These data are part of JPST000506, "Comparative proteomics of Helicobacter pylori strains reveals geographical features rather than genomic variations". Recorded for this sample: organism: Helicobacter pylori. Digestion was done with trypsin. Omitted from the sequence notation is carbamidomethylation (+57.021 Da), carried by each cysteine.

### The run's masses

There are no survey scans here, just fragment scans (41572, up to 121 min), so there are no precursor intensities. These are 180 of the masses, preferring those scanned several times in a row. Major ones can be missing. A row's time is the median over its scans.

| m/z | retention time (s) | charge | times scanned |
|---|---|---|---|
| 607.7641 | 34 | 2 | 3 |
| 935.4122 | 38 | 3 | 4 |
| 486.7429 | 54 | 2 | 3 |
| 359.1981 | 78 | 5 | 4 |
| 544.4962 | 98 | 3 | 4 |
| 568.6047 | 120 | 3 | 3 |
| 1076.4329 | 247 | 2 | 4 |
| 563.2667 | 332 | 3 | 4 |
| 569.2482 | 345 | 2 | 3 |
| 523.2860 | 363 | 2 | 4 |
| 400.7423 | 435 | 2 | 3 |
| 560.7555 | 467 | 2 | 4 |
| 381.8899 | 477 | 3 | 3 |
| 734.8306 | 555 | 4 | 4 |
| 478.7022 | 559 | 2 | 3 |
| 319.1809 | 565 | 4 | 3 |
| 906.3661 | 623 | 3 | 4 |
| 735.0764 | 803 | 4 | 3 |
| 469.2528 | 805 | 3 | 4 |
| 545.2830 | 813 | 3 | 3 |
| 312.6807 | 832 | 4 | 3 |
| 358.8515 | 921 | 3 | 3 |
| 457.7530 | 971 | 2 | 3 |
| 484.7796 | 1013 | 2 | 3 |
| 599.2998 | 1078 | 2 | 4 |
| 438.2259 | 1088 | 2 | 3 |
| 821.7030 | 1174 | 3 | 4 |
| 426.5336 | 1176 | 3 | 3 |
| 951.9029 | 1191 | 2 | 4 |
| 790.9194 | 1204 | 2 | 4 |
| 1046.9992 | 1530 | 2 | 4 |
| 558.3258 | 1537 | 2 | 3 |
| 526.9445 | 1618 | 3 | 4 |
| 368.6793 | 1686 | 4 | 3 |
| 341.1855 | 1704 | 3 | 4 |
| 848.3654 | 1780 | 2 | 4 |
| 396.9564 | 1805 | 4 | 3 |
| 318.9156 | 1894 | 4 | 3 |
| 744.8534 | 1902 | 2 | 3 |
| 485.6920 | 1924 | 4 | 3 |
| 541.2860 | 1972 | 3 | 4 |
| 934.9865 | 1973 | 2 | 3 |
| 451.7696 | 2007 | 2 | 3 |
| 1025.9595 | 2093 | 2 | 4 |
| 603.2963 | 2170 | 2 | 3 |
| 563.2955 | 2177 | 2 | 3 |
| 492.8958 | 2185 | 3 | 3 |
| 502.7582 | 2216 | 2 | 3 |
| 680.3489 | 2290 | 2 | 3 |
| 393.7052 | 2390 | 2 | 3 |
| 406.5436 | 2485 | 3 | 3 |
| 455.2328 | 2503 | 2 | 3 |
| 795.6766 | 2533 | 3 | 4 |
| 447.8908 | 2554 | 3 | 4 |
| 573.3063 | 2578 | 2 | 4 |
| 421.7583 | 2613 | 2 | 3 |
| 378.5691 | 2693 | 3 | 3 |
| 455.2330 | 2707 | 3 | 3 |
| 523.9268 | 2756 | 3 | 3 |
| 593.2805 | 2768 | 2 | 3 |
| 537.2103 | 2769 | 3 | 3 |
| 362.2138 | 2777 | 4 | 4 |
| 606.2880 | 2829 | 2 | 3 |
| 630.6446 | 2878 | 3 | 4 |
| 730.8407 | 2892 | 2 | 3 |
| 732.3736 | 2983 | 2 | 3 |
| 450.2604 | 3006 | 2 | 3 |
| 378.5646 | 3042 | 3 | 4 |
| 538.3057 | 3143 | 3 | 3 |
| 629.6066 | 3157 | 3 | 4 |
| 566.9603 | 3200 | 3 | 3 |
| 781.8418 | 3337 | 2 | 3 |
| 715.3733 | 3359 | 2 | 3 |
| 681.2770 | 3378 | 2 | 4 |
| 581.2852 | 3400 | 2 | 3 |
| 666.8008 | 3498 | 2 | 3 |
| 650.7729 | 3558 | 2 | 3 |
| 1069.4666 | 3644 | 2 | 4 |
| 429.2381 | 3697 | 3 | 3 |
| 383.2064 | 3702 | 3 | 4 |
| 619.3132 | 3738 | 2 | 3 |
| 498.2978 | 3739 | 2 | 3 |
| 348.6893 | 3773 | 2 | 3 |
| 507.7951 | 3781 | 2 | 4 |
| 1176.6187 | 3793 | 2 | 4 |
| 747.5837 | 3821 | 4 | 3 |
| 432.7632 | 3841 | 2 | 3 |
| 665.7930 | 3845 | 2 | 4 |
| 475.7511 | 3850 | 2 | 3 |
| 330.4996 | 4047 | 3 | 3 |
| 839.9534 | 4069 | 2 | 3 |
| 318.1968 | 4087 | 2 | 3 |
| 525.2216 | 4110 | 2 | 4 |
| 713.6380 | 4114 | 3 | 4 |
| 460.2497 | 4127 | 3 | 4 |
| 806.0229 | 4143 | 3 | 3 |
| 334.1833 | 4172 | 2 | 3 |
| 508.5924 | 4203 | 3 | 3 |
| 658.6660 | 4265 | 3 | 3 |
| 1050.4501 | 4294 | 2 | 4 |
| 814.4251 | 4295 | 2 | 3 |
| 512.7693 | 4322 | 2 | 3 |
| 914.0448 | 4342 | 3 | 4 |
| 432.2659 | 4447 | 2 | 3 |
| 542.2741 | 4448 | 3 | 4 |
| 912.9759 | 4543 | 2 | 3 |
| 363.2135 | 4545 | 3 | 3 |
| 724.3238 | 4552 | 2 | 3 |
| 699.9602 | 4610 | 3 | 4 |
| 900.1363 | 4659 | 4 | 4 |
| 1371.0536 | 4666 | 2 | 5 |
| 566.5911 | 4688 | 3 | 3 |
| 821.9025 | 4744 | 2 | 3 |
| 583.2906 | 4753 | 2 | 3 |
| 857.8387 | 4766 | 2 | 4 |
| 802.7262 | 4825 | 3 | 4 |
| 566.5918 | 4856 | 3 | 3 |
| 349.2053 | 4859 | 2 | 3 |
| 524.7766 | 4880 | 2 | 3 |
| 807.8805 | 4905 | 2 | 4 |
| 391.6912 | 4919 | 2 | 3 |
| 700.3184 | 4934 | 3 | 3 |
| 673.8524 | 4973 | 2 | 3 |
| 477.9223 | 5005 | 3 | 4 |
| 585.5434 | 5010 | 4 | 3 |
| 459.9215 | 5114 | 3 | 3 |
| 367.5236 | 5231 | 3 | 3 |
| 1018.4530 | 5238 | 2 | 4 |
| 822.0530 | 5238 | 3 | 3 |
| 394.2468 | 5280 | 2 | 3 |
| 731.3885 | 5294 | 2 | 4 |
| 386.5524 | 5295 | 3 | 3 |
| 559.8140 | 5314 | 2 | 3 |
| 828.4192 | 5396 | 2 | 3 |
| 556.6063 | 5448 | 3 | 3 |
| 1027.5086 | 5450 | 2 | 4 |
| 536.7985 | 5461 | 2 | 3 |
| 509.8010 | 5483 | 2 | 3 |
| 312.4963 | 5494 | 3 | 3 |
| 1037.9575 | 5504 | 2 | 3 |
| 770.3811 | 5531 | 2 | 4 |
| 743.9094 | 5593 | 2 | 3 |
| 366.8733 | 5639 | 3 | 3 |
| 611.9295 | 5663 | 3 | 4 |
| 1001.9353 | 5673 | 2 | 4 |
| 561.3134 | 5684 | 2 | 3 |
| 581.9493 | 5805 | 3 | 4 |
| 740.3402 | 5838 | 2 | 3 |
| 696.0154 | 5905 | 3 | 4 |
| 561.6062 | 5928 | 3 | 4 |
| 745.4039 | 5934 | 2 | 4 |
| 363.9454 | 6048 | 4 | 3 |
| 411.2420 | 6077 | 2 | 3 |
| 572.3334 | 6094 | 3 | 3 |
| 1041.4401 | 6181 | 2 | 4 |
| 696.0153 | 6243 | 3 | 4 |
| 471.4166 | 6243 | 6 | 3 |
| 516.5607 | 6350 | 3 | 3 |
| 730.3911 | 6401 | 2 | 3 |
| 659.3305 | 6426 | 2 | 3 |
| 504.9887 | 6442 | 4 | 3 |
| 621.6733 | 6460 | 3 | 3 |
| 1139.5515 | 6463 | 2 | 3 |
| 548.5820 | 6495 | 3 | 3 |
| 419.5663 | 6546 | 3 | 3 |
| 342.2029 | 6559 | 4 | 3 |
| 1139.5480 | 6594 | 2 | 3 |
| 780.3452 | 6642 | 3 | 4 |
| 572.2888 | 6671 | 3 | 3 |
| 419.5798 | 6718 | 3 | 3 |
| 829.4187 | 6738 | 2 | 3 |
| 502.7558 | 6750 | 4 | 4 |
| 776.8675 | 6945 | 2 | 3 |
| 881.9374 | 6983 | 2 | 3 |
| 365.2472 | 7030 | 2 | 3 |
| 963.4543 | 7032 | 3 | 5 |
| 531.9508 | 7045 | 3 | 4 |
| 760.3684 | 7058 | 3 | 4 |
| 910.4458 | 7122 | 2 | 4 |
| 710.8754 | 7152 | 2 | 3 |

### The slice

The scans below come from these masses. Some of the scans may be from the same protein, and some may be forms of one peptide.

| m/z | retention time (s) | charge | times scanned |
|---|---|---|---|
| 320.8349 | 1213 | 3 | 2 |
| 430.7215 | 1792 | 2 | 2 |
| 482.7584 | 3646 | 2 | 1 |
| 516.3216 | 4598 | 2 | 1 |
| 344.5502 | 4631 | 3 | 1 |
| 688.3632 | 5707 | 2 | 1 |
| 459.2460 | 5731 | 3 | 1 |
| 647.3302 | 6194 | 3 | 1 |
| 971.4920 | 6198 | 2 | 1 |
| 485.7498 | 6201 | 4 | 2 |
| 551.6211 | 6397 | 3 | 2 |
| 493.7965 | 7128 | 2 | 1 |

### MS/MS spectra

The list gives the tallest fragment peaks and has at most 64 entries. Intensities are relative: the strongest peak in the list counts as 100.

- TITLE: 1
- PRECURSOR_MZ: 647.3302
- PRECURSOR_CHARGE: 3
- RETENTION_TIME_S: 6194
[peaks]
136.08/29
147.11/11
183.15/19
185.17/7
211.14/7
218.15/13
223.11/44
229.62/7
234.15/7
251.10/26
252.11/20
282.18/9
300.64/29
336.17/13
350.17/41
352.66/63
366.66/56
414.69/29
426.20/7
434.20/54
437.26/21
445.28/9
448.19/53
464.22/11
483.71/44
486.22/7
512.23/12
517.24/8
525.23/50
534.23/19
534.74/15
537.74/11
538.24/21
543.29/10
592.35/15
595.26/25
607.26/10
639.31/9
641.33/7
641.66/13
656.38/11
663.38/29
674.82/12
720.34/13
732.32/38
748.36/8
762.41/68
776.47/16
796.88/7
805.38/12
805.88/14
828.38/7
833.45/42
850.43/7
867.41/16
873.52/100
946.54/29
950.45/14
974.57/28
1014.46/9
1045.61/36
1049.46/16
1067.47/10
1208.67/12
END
Fragment annotation: 136.08 is immonium Y | 147.11 is y1 | 183.15 is int. PI-28 | 211.14 is int. PI | 218.15 is y2 | 282.18 is int. PIA | 366.66 is b6^2 | 437.26 is y8^2 | 445.28 is y4 | 448.19 is b7^2 | 483.71 is b8^2 | 525.23 is b9-18^2 | 534.23 is b9^2 | 538.24 is b4 | 543.29 is int. PIAFN | 592.35 is y5 | 595.26 is b5 | 639.31 is b11^2 | 641.33 is prec-18^3 | 641.66 is prec-17^3 | 656.38 is int. PIAFNL | 663.38 is y6 | 674.82 is b12^2 | 732.32 is b6 | 748.36 is b13^2 | 776.47 is y7 | 796.88 is b14-17^2 | 805.38 is b14^2 | 805.88 is b14^2 isotope | 873.52 is y8 | 974.57 is y9 | 1045.61 is y10 | 1049.46 is b9-18 | 1067.47 is b9 | 1208.67 is y11
Best hit: DREHGHYATPIAFNLAK
Chance of being right: 0.99
Also possible: none close
Source protein: Arginine--tRNA ligase (argS, A0A7K1NYI5)

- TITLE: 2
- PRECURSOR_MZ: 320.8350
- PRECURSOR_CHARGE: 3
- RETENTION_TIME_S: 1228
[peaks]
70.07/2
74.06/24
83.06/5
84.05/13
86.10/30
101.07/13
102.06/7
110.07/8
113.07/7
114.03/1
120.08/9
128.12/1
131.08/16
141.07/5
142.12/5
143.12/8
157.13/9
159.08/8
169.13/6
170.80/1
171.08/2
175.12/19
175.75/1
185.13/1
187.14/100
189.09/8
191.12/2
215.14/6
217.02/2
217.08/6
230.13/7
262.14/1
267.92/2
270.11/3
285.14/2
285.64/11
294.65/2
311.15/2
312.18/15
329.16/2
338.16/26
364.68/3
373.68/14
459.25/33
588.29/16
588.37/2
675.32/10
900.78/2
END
Fragment annotation: 74.06 is a1 | 84.05 is immonium E-18 | 86.10 is immonium L/I | 102.06 is immonium E | 110.07 is immonium H | 120.08 is immonium F | 131.08 is int. AS-28 | 141.07 is int. AS-18 | 157.13 is int. LA-28 | 159.08 is int. AS | 175.12 is y1 | 185.13 is int. LA | 187.14 is a2 | 189.09 is int. SE-28 | 215.14 is b2 | 217.08 is int. SE | 230.13 is y3^2 | 285.14 is int. FH | 285.64 is y4-18^2 | 294.65 is y4^2 | 312.18 is y2 | 329.16 is y5-18^2 | 338.16 is y5^2 | 364.68 is y6-18^2 | 373.68 is y6^2 | 459.25 is y3 | 588.29 is y4 | 675.32 is y5
Best hit: TLASEFHR
Chance of being right: 0.99
Also possible: none close
Source protein: Arginine--tRNA ligase (argS, A0A7K1NYI5)

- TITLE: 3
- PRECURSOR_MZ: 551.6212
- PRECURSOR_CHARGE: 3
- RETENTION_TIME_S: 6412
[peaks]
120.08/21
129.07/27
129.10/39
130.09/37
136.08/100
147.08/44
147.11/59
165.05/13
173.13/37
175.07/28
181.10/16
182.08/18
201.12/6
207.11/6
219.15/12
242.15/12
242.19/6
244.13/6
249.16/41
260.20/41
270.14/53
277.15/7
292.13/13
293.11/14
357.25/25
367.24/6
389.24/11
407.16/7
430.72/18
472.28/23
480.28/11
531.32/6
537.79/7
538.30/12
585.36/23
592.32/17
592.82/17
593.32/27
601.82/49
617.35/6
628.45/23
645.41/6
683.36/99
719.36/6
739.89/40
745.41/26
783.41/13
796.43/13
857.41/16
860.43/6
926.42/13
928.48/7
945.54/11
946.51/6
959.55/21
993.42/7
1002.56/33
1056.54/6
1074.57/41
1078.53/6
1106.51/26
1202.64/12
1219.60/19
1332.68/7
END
Fragment annotation: 129.10 is y1-18 | 130.09 is y1-17 | 136.08 is immonium Y | 147.08 is a2 | 147.11 is y1 | 173.13 is int. SL-28 | 175.07 is b2 | 201.12 is int. SL | 242.19 is y2-18 | 249.16 is int. LY-28 | 260.20 is y2 | 270.14 is b3-18 | 277.15 is int. LY | 292.13 is int. YQ | 407.16 is int. YQD | 480.28 is y8^2 | 537.79 is y9^2 | 592.82 is y10-18^2 | 593.32 is y10-17^2 | 601.82 is y10^2 | 628.45 is y5 | 683.36 is y11^2 | 739.89 is y12^2 | 783.41 is y13^2 | 959.55 is y8 | 1074.57 is y9 | 1202.64 is y10
Best hit: SSLYQDESDRVLIK
Chance of being right: 0.99
Also possible: none close
Source protein: Arginine--tRNA ligase (argS, A0A7K1NYI5)

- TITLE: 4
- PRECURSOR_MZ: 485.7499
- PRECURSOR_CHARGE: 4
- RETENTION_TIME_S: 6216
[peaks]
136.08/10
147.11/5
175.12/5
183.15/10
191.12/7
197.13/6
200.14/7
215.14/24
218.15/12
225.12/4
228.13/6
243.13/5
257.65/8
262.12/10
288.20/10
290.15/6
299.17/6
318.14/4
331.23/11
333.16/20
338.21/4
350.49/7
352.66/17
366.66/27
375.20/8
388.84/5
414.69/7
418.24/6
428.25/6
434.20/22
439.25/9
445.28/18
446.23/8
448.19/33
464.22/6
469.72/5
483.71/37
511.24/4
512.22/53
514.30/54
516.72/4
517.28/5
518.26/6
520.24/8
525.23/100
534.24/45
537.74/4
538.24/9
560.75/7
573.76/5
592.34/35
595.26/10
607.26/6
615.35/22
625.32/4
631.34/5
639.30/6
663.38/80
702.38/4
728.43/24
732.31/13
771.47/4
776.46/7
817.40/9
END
The same neutral mass as scan 1, in a different charge state and at about the same time. The peaks in common include scan 1's b9^2, b11^2, y1, y2, y4, y5, y6 and y7.
Fragment annotation: 136.08 is immonium Y | 147.11 is y1 | 200.14 is y2-18 | 218.15 is y2 | 228.13 is int. NL | 262.12 is int. FN | 299.17 is int. NLA | 331.23 is y3 | 333.16 is int. AFN | 366.66 is b6^2 | 375.20 is int. FNL | 388.84 is b10^3 | 428.25 is y4-17 | 445.28 is y4 | 448.19 is b7^2 | 483.71 is b8^2 | 514.30 is y10-18^2 | 525.23 is b9-18^2 | 534.24 is b9^2 | 538.24 is b4 | 573.76 is b10-18^2 | 592.34 is y5 | 595.26 is b5 | 639.30 is b11^2 | 663.38 is y6 | 732.31 is b6 | 776.46 is y7
Best hit: DREHGHYATPIAFNLAK
Chance of being right: 0.99
Also possible: none close
Source protein: Arginine--tRNA ligase (argS, A0A7K1NYI5)

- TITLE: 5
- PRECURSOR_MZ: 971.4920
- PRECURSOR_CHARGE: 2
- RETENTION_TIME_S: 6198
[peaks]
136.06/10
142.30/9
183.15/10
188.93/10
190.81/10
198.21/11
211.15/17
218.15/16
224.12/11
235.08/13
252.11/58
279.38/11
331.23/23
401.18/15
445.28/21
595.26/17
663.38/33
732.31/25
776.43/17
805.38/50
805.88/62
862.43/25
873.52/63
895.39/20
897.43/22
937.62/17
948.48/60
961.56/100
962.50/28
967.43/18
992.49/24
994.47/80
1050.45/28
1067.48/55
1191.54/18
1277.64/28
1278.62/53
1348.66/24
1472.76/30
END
Fragment annotation: 218.15 is y2 | 331.23 is y3 | 401.18 is b3 | 445.28 is y4 | 595.26 is b5 | 663.38 is y6 | 732.31 is b6 | 805.38 is b14^2 | 805.88 is b14^2 isotope | 873.52 is y8 | 895.39 is b7 | 897.43 is b16^2 | 1050.45 is b9-17 | 1067.48 is b9 | 1348.66 is b12
Best hit: DREHGHYATPIAFNLAK picked at isotope +2
Chance of being right: 0.99
Also possible: none close
Source protein: Arginine--tRNA ligase (argS, A0A7K1NYI5)

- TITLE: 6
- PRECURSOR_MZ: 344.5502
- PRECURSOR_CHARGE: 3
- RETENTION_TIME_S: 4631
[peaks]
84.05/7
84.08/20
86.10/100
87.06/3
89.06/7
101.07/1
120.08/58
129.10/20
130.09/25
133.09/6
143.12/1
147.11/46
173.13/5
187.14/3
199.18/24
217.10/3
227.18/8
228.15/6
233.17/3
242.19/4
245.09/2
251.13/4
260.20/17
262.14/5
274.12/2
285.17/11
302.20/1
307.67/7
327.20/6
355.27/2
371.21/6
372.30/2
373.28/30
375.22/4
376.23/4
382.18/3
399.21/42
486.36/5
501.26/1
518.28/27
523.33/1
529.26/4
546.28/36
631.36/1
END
Fragment annotation: 84.08 is immonium K-17 | 86.10 is immonium L/I | 87.06 is immonium N | 120.08 is immonium F | 129.10 is y1-18 | 130.09 is y1-17 | 147.11 is y1 | 187.14 is y3^2 | 199.18 is int. IL-28 | 227.18 is int. IL | 228.15 is b2 | 242.19 is y2-18 | 260.20 is y2 | 285.17 is b3 | 355.27 is y3-18 | 371.21 is a4 | 373.28 is y3 | 382.18 is b4-17 | 399.21 is b4 | 486.36 is y4 | 518.28 is a5 | 529.26 is b5-17 | 546.28 is b5
Best hit: RAGNFILIK
Chance of being right: 0.99
Also possible: none close
Source protein: Arginine--tRNA ligase (argS, A0A7K1NYI5)

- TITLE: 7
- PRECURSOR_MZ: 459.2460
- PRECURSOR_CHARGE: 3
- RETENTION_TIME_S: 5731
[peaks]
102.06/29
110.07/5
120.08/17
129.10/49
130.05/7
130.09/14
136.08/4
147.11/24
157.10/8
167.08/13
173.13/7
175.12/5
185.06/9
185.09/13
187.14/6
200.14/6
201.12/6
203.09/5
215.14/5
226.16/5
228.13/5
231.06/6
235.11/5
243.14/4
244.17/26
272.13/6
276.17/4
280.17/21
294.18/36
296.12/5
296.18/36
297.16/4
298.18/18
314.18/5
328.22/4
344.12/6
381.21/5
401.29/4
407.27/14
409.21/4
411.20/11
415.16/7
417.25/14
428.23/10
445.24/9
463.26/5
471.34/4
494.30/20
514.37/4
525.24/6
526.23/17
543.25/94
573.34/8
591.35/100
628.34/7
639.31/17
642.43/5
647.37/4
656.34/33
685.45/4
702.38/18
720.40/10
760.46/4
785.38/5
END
Fragment annotation: 102.06 is immonium E | 120.08 is immonium F | 129.10 is y1-18 | 130.09 is y1-17 | 147.11 is y1 | 157.10 is int. PS-28 | 167.08 is int. PS-18 | 173.13 is int. SL-28 | 185.09 is int. PS | 200.14 is b2 | 201.12 is int. SL | 215.14 is int. LE-28 | 243.14 is int. LE | 272.13 is b5^2 | 276.17 is y2-18 | 280.17 is int. PSL-18 | 294.18 is y2 | 296.18 is y5^2 | 297.16 is b3-17 | 298.18 is int. PSL | 314.18 is b3 | 344.12 is int. NND | 407.27 is y3 | 411.20 is b4-17 | 415.16 is int. ANND | 428.23 is b4 | 445.24 is int. PSLF | 494.30 is y4 | 525.24 is b5-18 | 526.23 is b5-17 | 543.25 is b5 | 573.34 is y5-18 | 591.35 is y5 | 628.34 is a6 | 639.31 is b6-17 | 656.34 is b6 | 702.38 is y6-18 | 720.40 is y6 | 785.38 is b7
Best hit: KANNDLEPSLFK
Chance of being right: 0.99
Also possible: none close
Source protein: Arginine--tRNA ligase (argS, A0A7K1NYI5)

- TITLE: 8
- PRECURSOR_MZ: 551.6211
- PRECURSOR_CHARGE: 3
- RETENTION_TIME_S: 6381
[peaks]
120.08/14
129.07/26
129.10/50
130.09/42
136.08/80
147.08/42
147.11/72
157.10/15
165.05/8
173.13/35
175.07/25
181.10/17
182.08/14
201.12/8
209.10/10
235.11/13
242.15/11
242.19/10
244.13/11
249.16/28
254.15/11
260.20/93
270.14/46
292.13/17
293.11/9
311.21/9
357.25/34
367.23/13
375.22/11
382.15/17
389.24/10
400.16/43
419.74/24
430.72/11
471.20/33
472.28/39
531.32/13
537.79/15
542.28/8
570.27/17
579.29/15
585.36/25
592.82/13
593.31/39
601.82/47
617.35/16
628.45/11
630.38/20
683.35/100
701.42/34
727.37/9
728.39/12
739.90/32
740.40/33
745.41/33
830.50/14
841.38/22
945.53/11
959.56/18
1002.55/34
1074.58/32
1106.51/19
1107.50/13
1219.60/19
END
The same precursor as scan 3. The peaks in common include that scan's y2, y5, y8, y9, y9^2, y10^2, y11^2 and y12^2.
Fragment annotation: 129.10 is y1-18 | 130.09 is y1-17 | 136.08 is immonium Y | 147.08 is a2 | 147.11 is y1 | 173.13 is int. SL-28 | 175.07 is b2 | 201.12 is int. SL | 242.19 is y2-18 | 260.20 is y2 | 270.14 is b3-18 | 292.13 is int. YQ | 537.79 is y9^2 | 592.82 is y10-18^2 | 593.31 is y10-17^2 | 601.82 is y10^2 | 628.45 is y5 | 683.35 is y11^2 | 739.90 is y12^2 | 740.40 is y12^2 isotope | 830.50 is y7 | 959.56 is y8 | 1074.58 is y9
Best hit: SSLYQDESDRVLIK
Chance of being right: 0.99
Also possible: none close
Source protein: Arginine--tRNA ligase (argS, A0A7K1NYI5)
Likely also present: DFHAVGVDLK, charge 2, m/z 550.79; its peaks: 375.22 is y3 | 400.16 is b3 | 471.20 is b4 | 531.32 is y5 | 570.27 is b5 | 630.38 is y6 | 701.42 is y7 | 841.38 is b8

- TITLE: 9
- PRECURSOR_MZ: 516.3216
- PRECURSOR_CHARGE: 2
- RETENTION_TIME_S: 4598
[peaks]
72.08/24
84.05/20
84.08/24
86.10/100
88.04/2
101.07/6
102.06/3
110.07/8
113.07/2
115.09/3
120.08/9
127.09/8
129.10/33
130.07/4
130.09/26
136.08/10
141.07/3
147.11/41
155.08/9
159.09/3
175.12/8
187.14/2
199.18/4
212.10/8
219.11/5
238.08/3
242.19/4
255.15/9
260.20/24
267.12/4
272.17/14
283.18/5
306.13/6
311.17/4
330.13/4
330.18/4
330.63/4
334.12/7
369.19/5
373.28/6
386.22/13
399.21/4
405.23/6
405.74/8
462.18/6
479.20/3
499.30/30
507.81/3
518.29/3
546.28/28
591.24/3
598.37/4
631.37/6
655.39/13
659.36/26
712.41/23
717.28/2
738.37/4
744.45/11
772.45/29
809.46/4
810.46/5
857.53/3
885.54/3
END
The same neutral mass as scan 6, in a different charge state. Shared peaks include that scan's b4, b5, y1, y2 and y3.
Fragment annotation: 84.08 is immonium K-17 | 86.10 is immonium L/I | 120.08 is immonium F | 129.10 is y1-18 | 130.09 is y1-17 | 147.11 is y1 | 242.19 is y2-18 | 260.20 is y2 | 330.18 is b6^2 | 373.28 is y3 | 399.21 is b4 | 507.81 is prec-17^2 | 518.29 is a5 | 546.28 is b5 | 631.37 is a6 | 659.36 is b6 | 744.45 is a7 | 772.45 is b7 | 857.53 is a8 | 885.54 is b8
Best hit: RAGNFILIK
Chance of being right: 0.98
Also possible: none close
Source protein: Arginine--tRNA ligase (argS, A0A7K1NYI5)
Likely also present: M[Oxidation]WQQSGPGGVINPR, charge 3, m/z 514.92; its peaks: 175.12 is y1 | 272.17 is y2 | 334.12 is b2 | 386.22 is y3 | 462.18 is b3 | 499.30 is y4 | 598.37 is y5 | 655.39 is y6 | 712.41 is y7 | 809.46 is y8

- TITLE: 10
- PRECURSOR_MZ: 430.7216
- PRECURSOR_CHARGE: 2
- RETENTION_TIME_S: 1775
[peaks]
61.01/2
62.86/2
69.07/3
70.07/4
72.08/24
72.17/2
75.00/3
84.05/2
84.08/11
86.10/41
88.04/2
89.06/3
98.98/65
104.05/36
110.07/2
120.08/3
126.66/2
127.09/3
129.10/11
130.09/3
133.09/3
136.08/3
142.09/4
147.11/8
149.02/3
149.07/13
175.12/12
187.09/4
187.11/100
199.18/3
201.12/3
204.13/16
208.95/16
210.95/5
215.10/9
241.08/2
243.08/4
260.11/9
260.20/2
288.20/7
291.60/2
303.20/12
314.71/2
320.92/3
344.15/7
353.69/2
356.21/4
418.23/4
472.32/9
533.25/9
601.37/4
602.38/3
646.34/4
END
Fragment annotation: 72.08 is immonium V | 84.08 is immonium K-17 | 86.10 is immonium L/I | 88.04 is a1 | 129.10 is y1-18 | 130.09 is y1-17 | 147.11 is y1 | 187.11 is a2 | 204.13 is y2 | 215.10 is b2 | 303.20 is y3 | 344.15 is int. IDD | 418.23 is y4 | 533.25 is y5 | 646.34 is y6
Best hit: DVIDDVGK
Chance of being right: 0.99
Also possible: none close
Source protein: Arginine--tRNA ligase (argS, A0A7K1NYI5)

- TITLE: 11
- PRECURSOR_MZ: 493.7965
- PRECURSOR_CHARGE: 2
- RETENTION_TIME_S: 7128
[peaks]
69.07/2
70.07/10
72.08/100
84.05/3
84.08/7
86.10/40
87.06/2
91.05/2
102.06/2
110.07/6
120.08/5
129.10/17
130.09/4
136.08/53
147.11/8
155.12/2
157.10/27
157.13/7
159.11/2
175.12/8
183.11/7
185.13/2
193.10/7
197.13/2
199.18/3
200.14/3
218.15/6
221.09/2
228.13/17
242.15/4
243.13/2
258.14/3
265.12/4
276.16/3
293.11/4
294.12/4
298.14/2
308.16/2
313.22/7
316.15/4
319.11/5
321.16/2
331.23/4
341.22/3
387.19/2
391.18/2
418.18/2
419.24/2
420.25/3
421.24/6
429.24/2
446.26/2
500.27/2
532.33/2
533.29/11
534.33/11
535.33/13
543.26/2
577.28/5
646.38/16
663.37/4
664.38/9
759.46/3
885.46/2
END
Fragment annotation: 72.08 is immonium V | 84.08 is immonium K-17 | 86.10 is immonium L/I | 129.10 is a2 | 130.09 is y1-17 | 147.11 is y1 | 157.10 is b2 | 157.13 is int. AL-28 | 185.13 is int. AL | 200.14 is a3 | 218.15 is y2 | 228.13 is b3 | 242.15 is int. GAL | 258.14 is y5-18^2 | 298.14 is int. LSD-18 | 313.22 is y3-18 | 316.15 is int. LSD | 331.23 is y3 | 341.22 is b4 | 387.19 is int. SDIA | 429.24 is y4-17 | 446.26 is y4 | 533.29 is y5 | 646.38 is y6 | 759.46 is y7
Best hit: VGALLSDIAK
Chance of being right: 0.99
Also possible: none close
Source protein: Histidine kinase (EGM89_04235, A0AB74KKP2)

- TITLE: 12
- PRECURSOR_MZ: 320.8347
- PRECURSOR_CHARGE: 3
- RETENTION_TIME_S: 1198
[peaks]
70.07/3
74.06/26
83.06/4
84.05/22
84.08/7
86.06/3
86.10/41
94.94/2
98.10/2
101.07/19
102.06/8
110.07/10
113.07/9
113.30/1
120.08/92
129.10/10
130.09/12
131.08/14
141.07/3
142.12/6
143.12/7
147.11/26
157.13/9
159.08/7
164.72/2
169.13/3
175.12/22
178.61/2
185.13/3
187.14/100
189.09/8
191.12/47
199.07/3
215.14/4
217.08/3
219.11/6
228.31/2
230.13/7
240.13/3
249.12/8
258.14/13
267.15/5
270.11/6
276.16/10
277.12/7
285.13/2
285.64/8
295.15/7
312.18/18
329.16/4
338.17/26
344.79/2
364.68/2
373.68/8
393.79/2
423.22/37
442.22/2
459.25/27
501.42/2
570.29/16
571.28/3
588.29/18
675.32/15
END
Same precursor as scan 2. Shared peaks include scan 2's y1, y2, y3, y3^2, y4, y5, y5^2 and y6^2.
Fragment annotation: 74.06 is a1 | 84.05 is immonium E-18 | 86.10 is immonium L/I | 102.06 is immonium E | 110.07 is immonium H | 120.08 is immonium F | 131.08 is int. AS-28 | 141.07 is int. AS-18 | 157.13 is int. LA-28 | 159.08 is int. AS | 175.12 is y1 | 185.13 is int. LA | 187.14 is a2 | 189.09 is int. SE-28 | 199.07 is int. SE-18 | 215.14 is b2 | 217.08 is int. SE | 230.13 is y3^2 | 249.12 is int. EF-28 | 277.12 is int. EF | 285.13 is int. FH | 285.64 is y4-18^2 | 312.18 is y2 | 329.16 is y5-18^2 | 338.17 is y5^2 | 364.68 is y6-18^2 | 373.68 is y6^2 | 442.22 is y3-17 | 459.25 is y3 | 588.29 is y4 | 675.32 is y5
Best hit: TLASEFHR
Chance of being right: 0.99
Also possible: none close
Source protein: Arginine--tRNA ligase (argS, A0A7K1NYI5)

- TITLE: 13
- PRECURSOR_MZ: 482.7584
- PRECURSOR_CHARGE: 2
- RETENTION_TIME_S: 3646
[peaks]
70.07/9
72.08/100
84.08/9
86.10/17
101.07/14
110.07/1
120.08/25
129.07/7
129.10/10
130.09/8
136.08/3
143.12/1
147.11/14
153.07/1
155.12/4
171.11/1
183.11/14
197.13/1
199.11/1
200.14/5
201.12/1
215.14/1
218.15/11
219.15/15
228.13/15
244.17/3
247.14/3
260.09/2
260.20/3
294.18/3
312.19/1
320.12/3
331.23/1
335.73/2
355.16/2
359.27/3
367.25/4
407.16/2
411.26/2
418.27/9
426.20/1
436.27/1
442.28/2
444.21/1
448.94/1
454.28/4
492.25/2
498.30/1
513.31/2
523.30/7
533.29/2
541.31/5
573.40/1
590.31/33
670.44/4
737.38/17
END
Fragment annotation: 72.08 is immonium V | 84.08 is immonium K-17 | 86.10 is immonium L/I | 101.07 is a2 | 120.08 is immonium F | 129.07 is b2 | 129.10 is y1-18 | 130.09 is y1-17 | 143.12 is int. AV-28 | 147.11 is y1 | 171.11 is int. AV | 200.14 is a3 | 201.12 is y2-17 | 218.15 is y2 | 219.15 is int. VF-28 | 228.13 is b3 | 247.14 is int. VF | 260.09 is int. GDS | 320.12 is int. FGD | 331.23 is y3 | 407.16 is int. FGDS | 418.27 is y4 | 533.29 is y5 | 590.31 is y6 | 737.38 is y7
Best hit: GAVFGDSLAK
Chance of being right: 0.99
Also possible: none close
Source protein: Arginine--tRNA ligase (argS, A0A7K1NYI5)
Likely also present: RPLSSM[Oxidation]SPTIVLK, charge 3, m/z 482.28; its peaks: 260.20 is y2 | 359.27 is y3 | 367.25 is b3 | 454.28 is b4 | 541.31 is b5 | 573.40 is y5

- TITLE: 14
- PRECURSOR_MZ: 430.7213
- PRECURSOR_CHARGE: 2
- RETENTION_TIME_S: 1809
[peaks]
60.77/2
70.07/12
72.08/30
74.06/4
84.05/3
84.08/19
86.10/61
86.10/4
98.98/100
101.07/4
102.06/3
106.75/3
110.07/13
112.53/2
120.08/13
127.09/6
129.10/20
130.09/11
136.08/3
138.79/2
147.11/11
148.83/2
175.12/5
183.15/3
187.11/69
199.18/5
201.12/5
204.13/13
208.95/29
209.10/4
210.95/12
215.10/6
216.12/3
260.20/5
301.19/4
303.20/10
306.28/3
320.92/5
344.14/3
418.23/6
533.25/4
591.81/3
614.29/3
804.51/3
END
The same precursor as scan 10. Recurring here: that scan's b2, y1, y2, y3, y4 and y5.
Fragment annotation: 72.08 is immonium V | 84.08 is immonium K-17 | 86.10 is immonium L/I | 129.10 is y1-18 | 130.09 is y1-17 | 147.11 is y1 | 187.11 is a2 | 204.13 is y2 | 215.10 is b2 | 303.20 is y3 | 344.14 is int. IDD | 418.23 is y4 | 533.25 is y5
Best hit: DVIDDVGK
Chance of being right: 0.99
Also possible: none close
Source protein: Arginine--tRNA ligase (argS, A0A7K1NYI5)

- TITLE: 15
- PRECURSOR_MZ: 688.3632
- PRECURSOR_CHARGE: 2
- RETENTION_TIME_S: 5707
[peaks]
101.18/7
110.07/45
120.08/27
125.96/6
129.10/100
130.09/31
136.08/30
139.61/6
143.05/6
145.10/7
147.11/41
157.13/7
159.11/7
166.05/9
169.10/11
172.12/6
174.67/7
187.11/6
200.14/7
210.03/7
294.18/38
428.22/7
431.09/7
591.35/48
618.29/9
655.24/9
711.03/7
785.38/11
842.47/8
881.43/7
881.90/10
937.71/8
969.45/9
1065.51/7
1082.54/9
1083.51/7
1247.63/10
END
The same neutral mass as scan 7, at another charge and at about the same time. Recurring here: scan 7's b2, b4, b7, y1, y2 and y5.
Fragment annotation: 120.08 is immonium F | 129.10 is y1-18 | 130.09 is y1-17 | 147.11 is y1 | 200.14 is b2 | 294.18 is y2 | 428.22 is b4 | 591.35 is y5 | 785.38 is b7 | 1065.51 is b10-17 | 1082.54 is b10 | 1247.63 is y11
Best hit: KANNDLEPSLFK
Chance of being right: 0.99
Also possible: none close
Source protein: Arginine--tRNA ligase (argS, A0A7K1NYI5)

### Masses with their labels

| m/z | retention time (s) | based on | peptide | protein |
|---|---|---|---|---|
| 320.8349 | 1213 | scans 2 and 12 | TLASEFHR | argS |
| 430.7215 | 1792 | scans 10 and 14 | DVIDDVGK | argS |
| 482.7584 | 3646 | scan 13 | GAVFGDSLAK | argS |
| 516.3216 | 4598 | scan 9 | RAGNFILIK | argS |
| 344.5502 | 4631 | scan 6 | RAGNFILIK | argS |
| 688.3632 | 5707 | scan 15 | KANNDLEPSLFK | argS |
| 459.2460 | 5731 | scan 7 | KANNDLEPSLFK | argS |
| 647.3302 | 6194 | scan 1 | DREHGHYATPIAFNLAK | argS |
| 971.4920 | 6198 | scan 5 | DREHGHYATPIAFNLAK picked at isotope +2 | argS |
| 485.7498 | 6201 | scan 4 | DREHGHYATPIAFNLAK | argS |
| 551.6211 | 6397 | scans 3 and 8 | SSLYQDESDRVLIK | argS |
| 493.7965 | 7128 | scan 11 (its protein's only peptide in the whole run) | VGALLSDIAK | Histidine kinase (A0AB74KKP2) (rests on one peptide) |

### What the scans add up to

- Scans 1, 2, 3, 4, 5, 6, 7, 8, 9, 10, 12, 13, 14 and 15: 7 peptides of Arginine--tRNA ligase (argS, A0A7K1NYI5). These scans cover residues 24-40, 132-141, 201-212, 282-295, 372-388 and 488-495 of its 541 residues.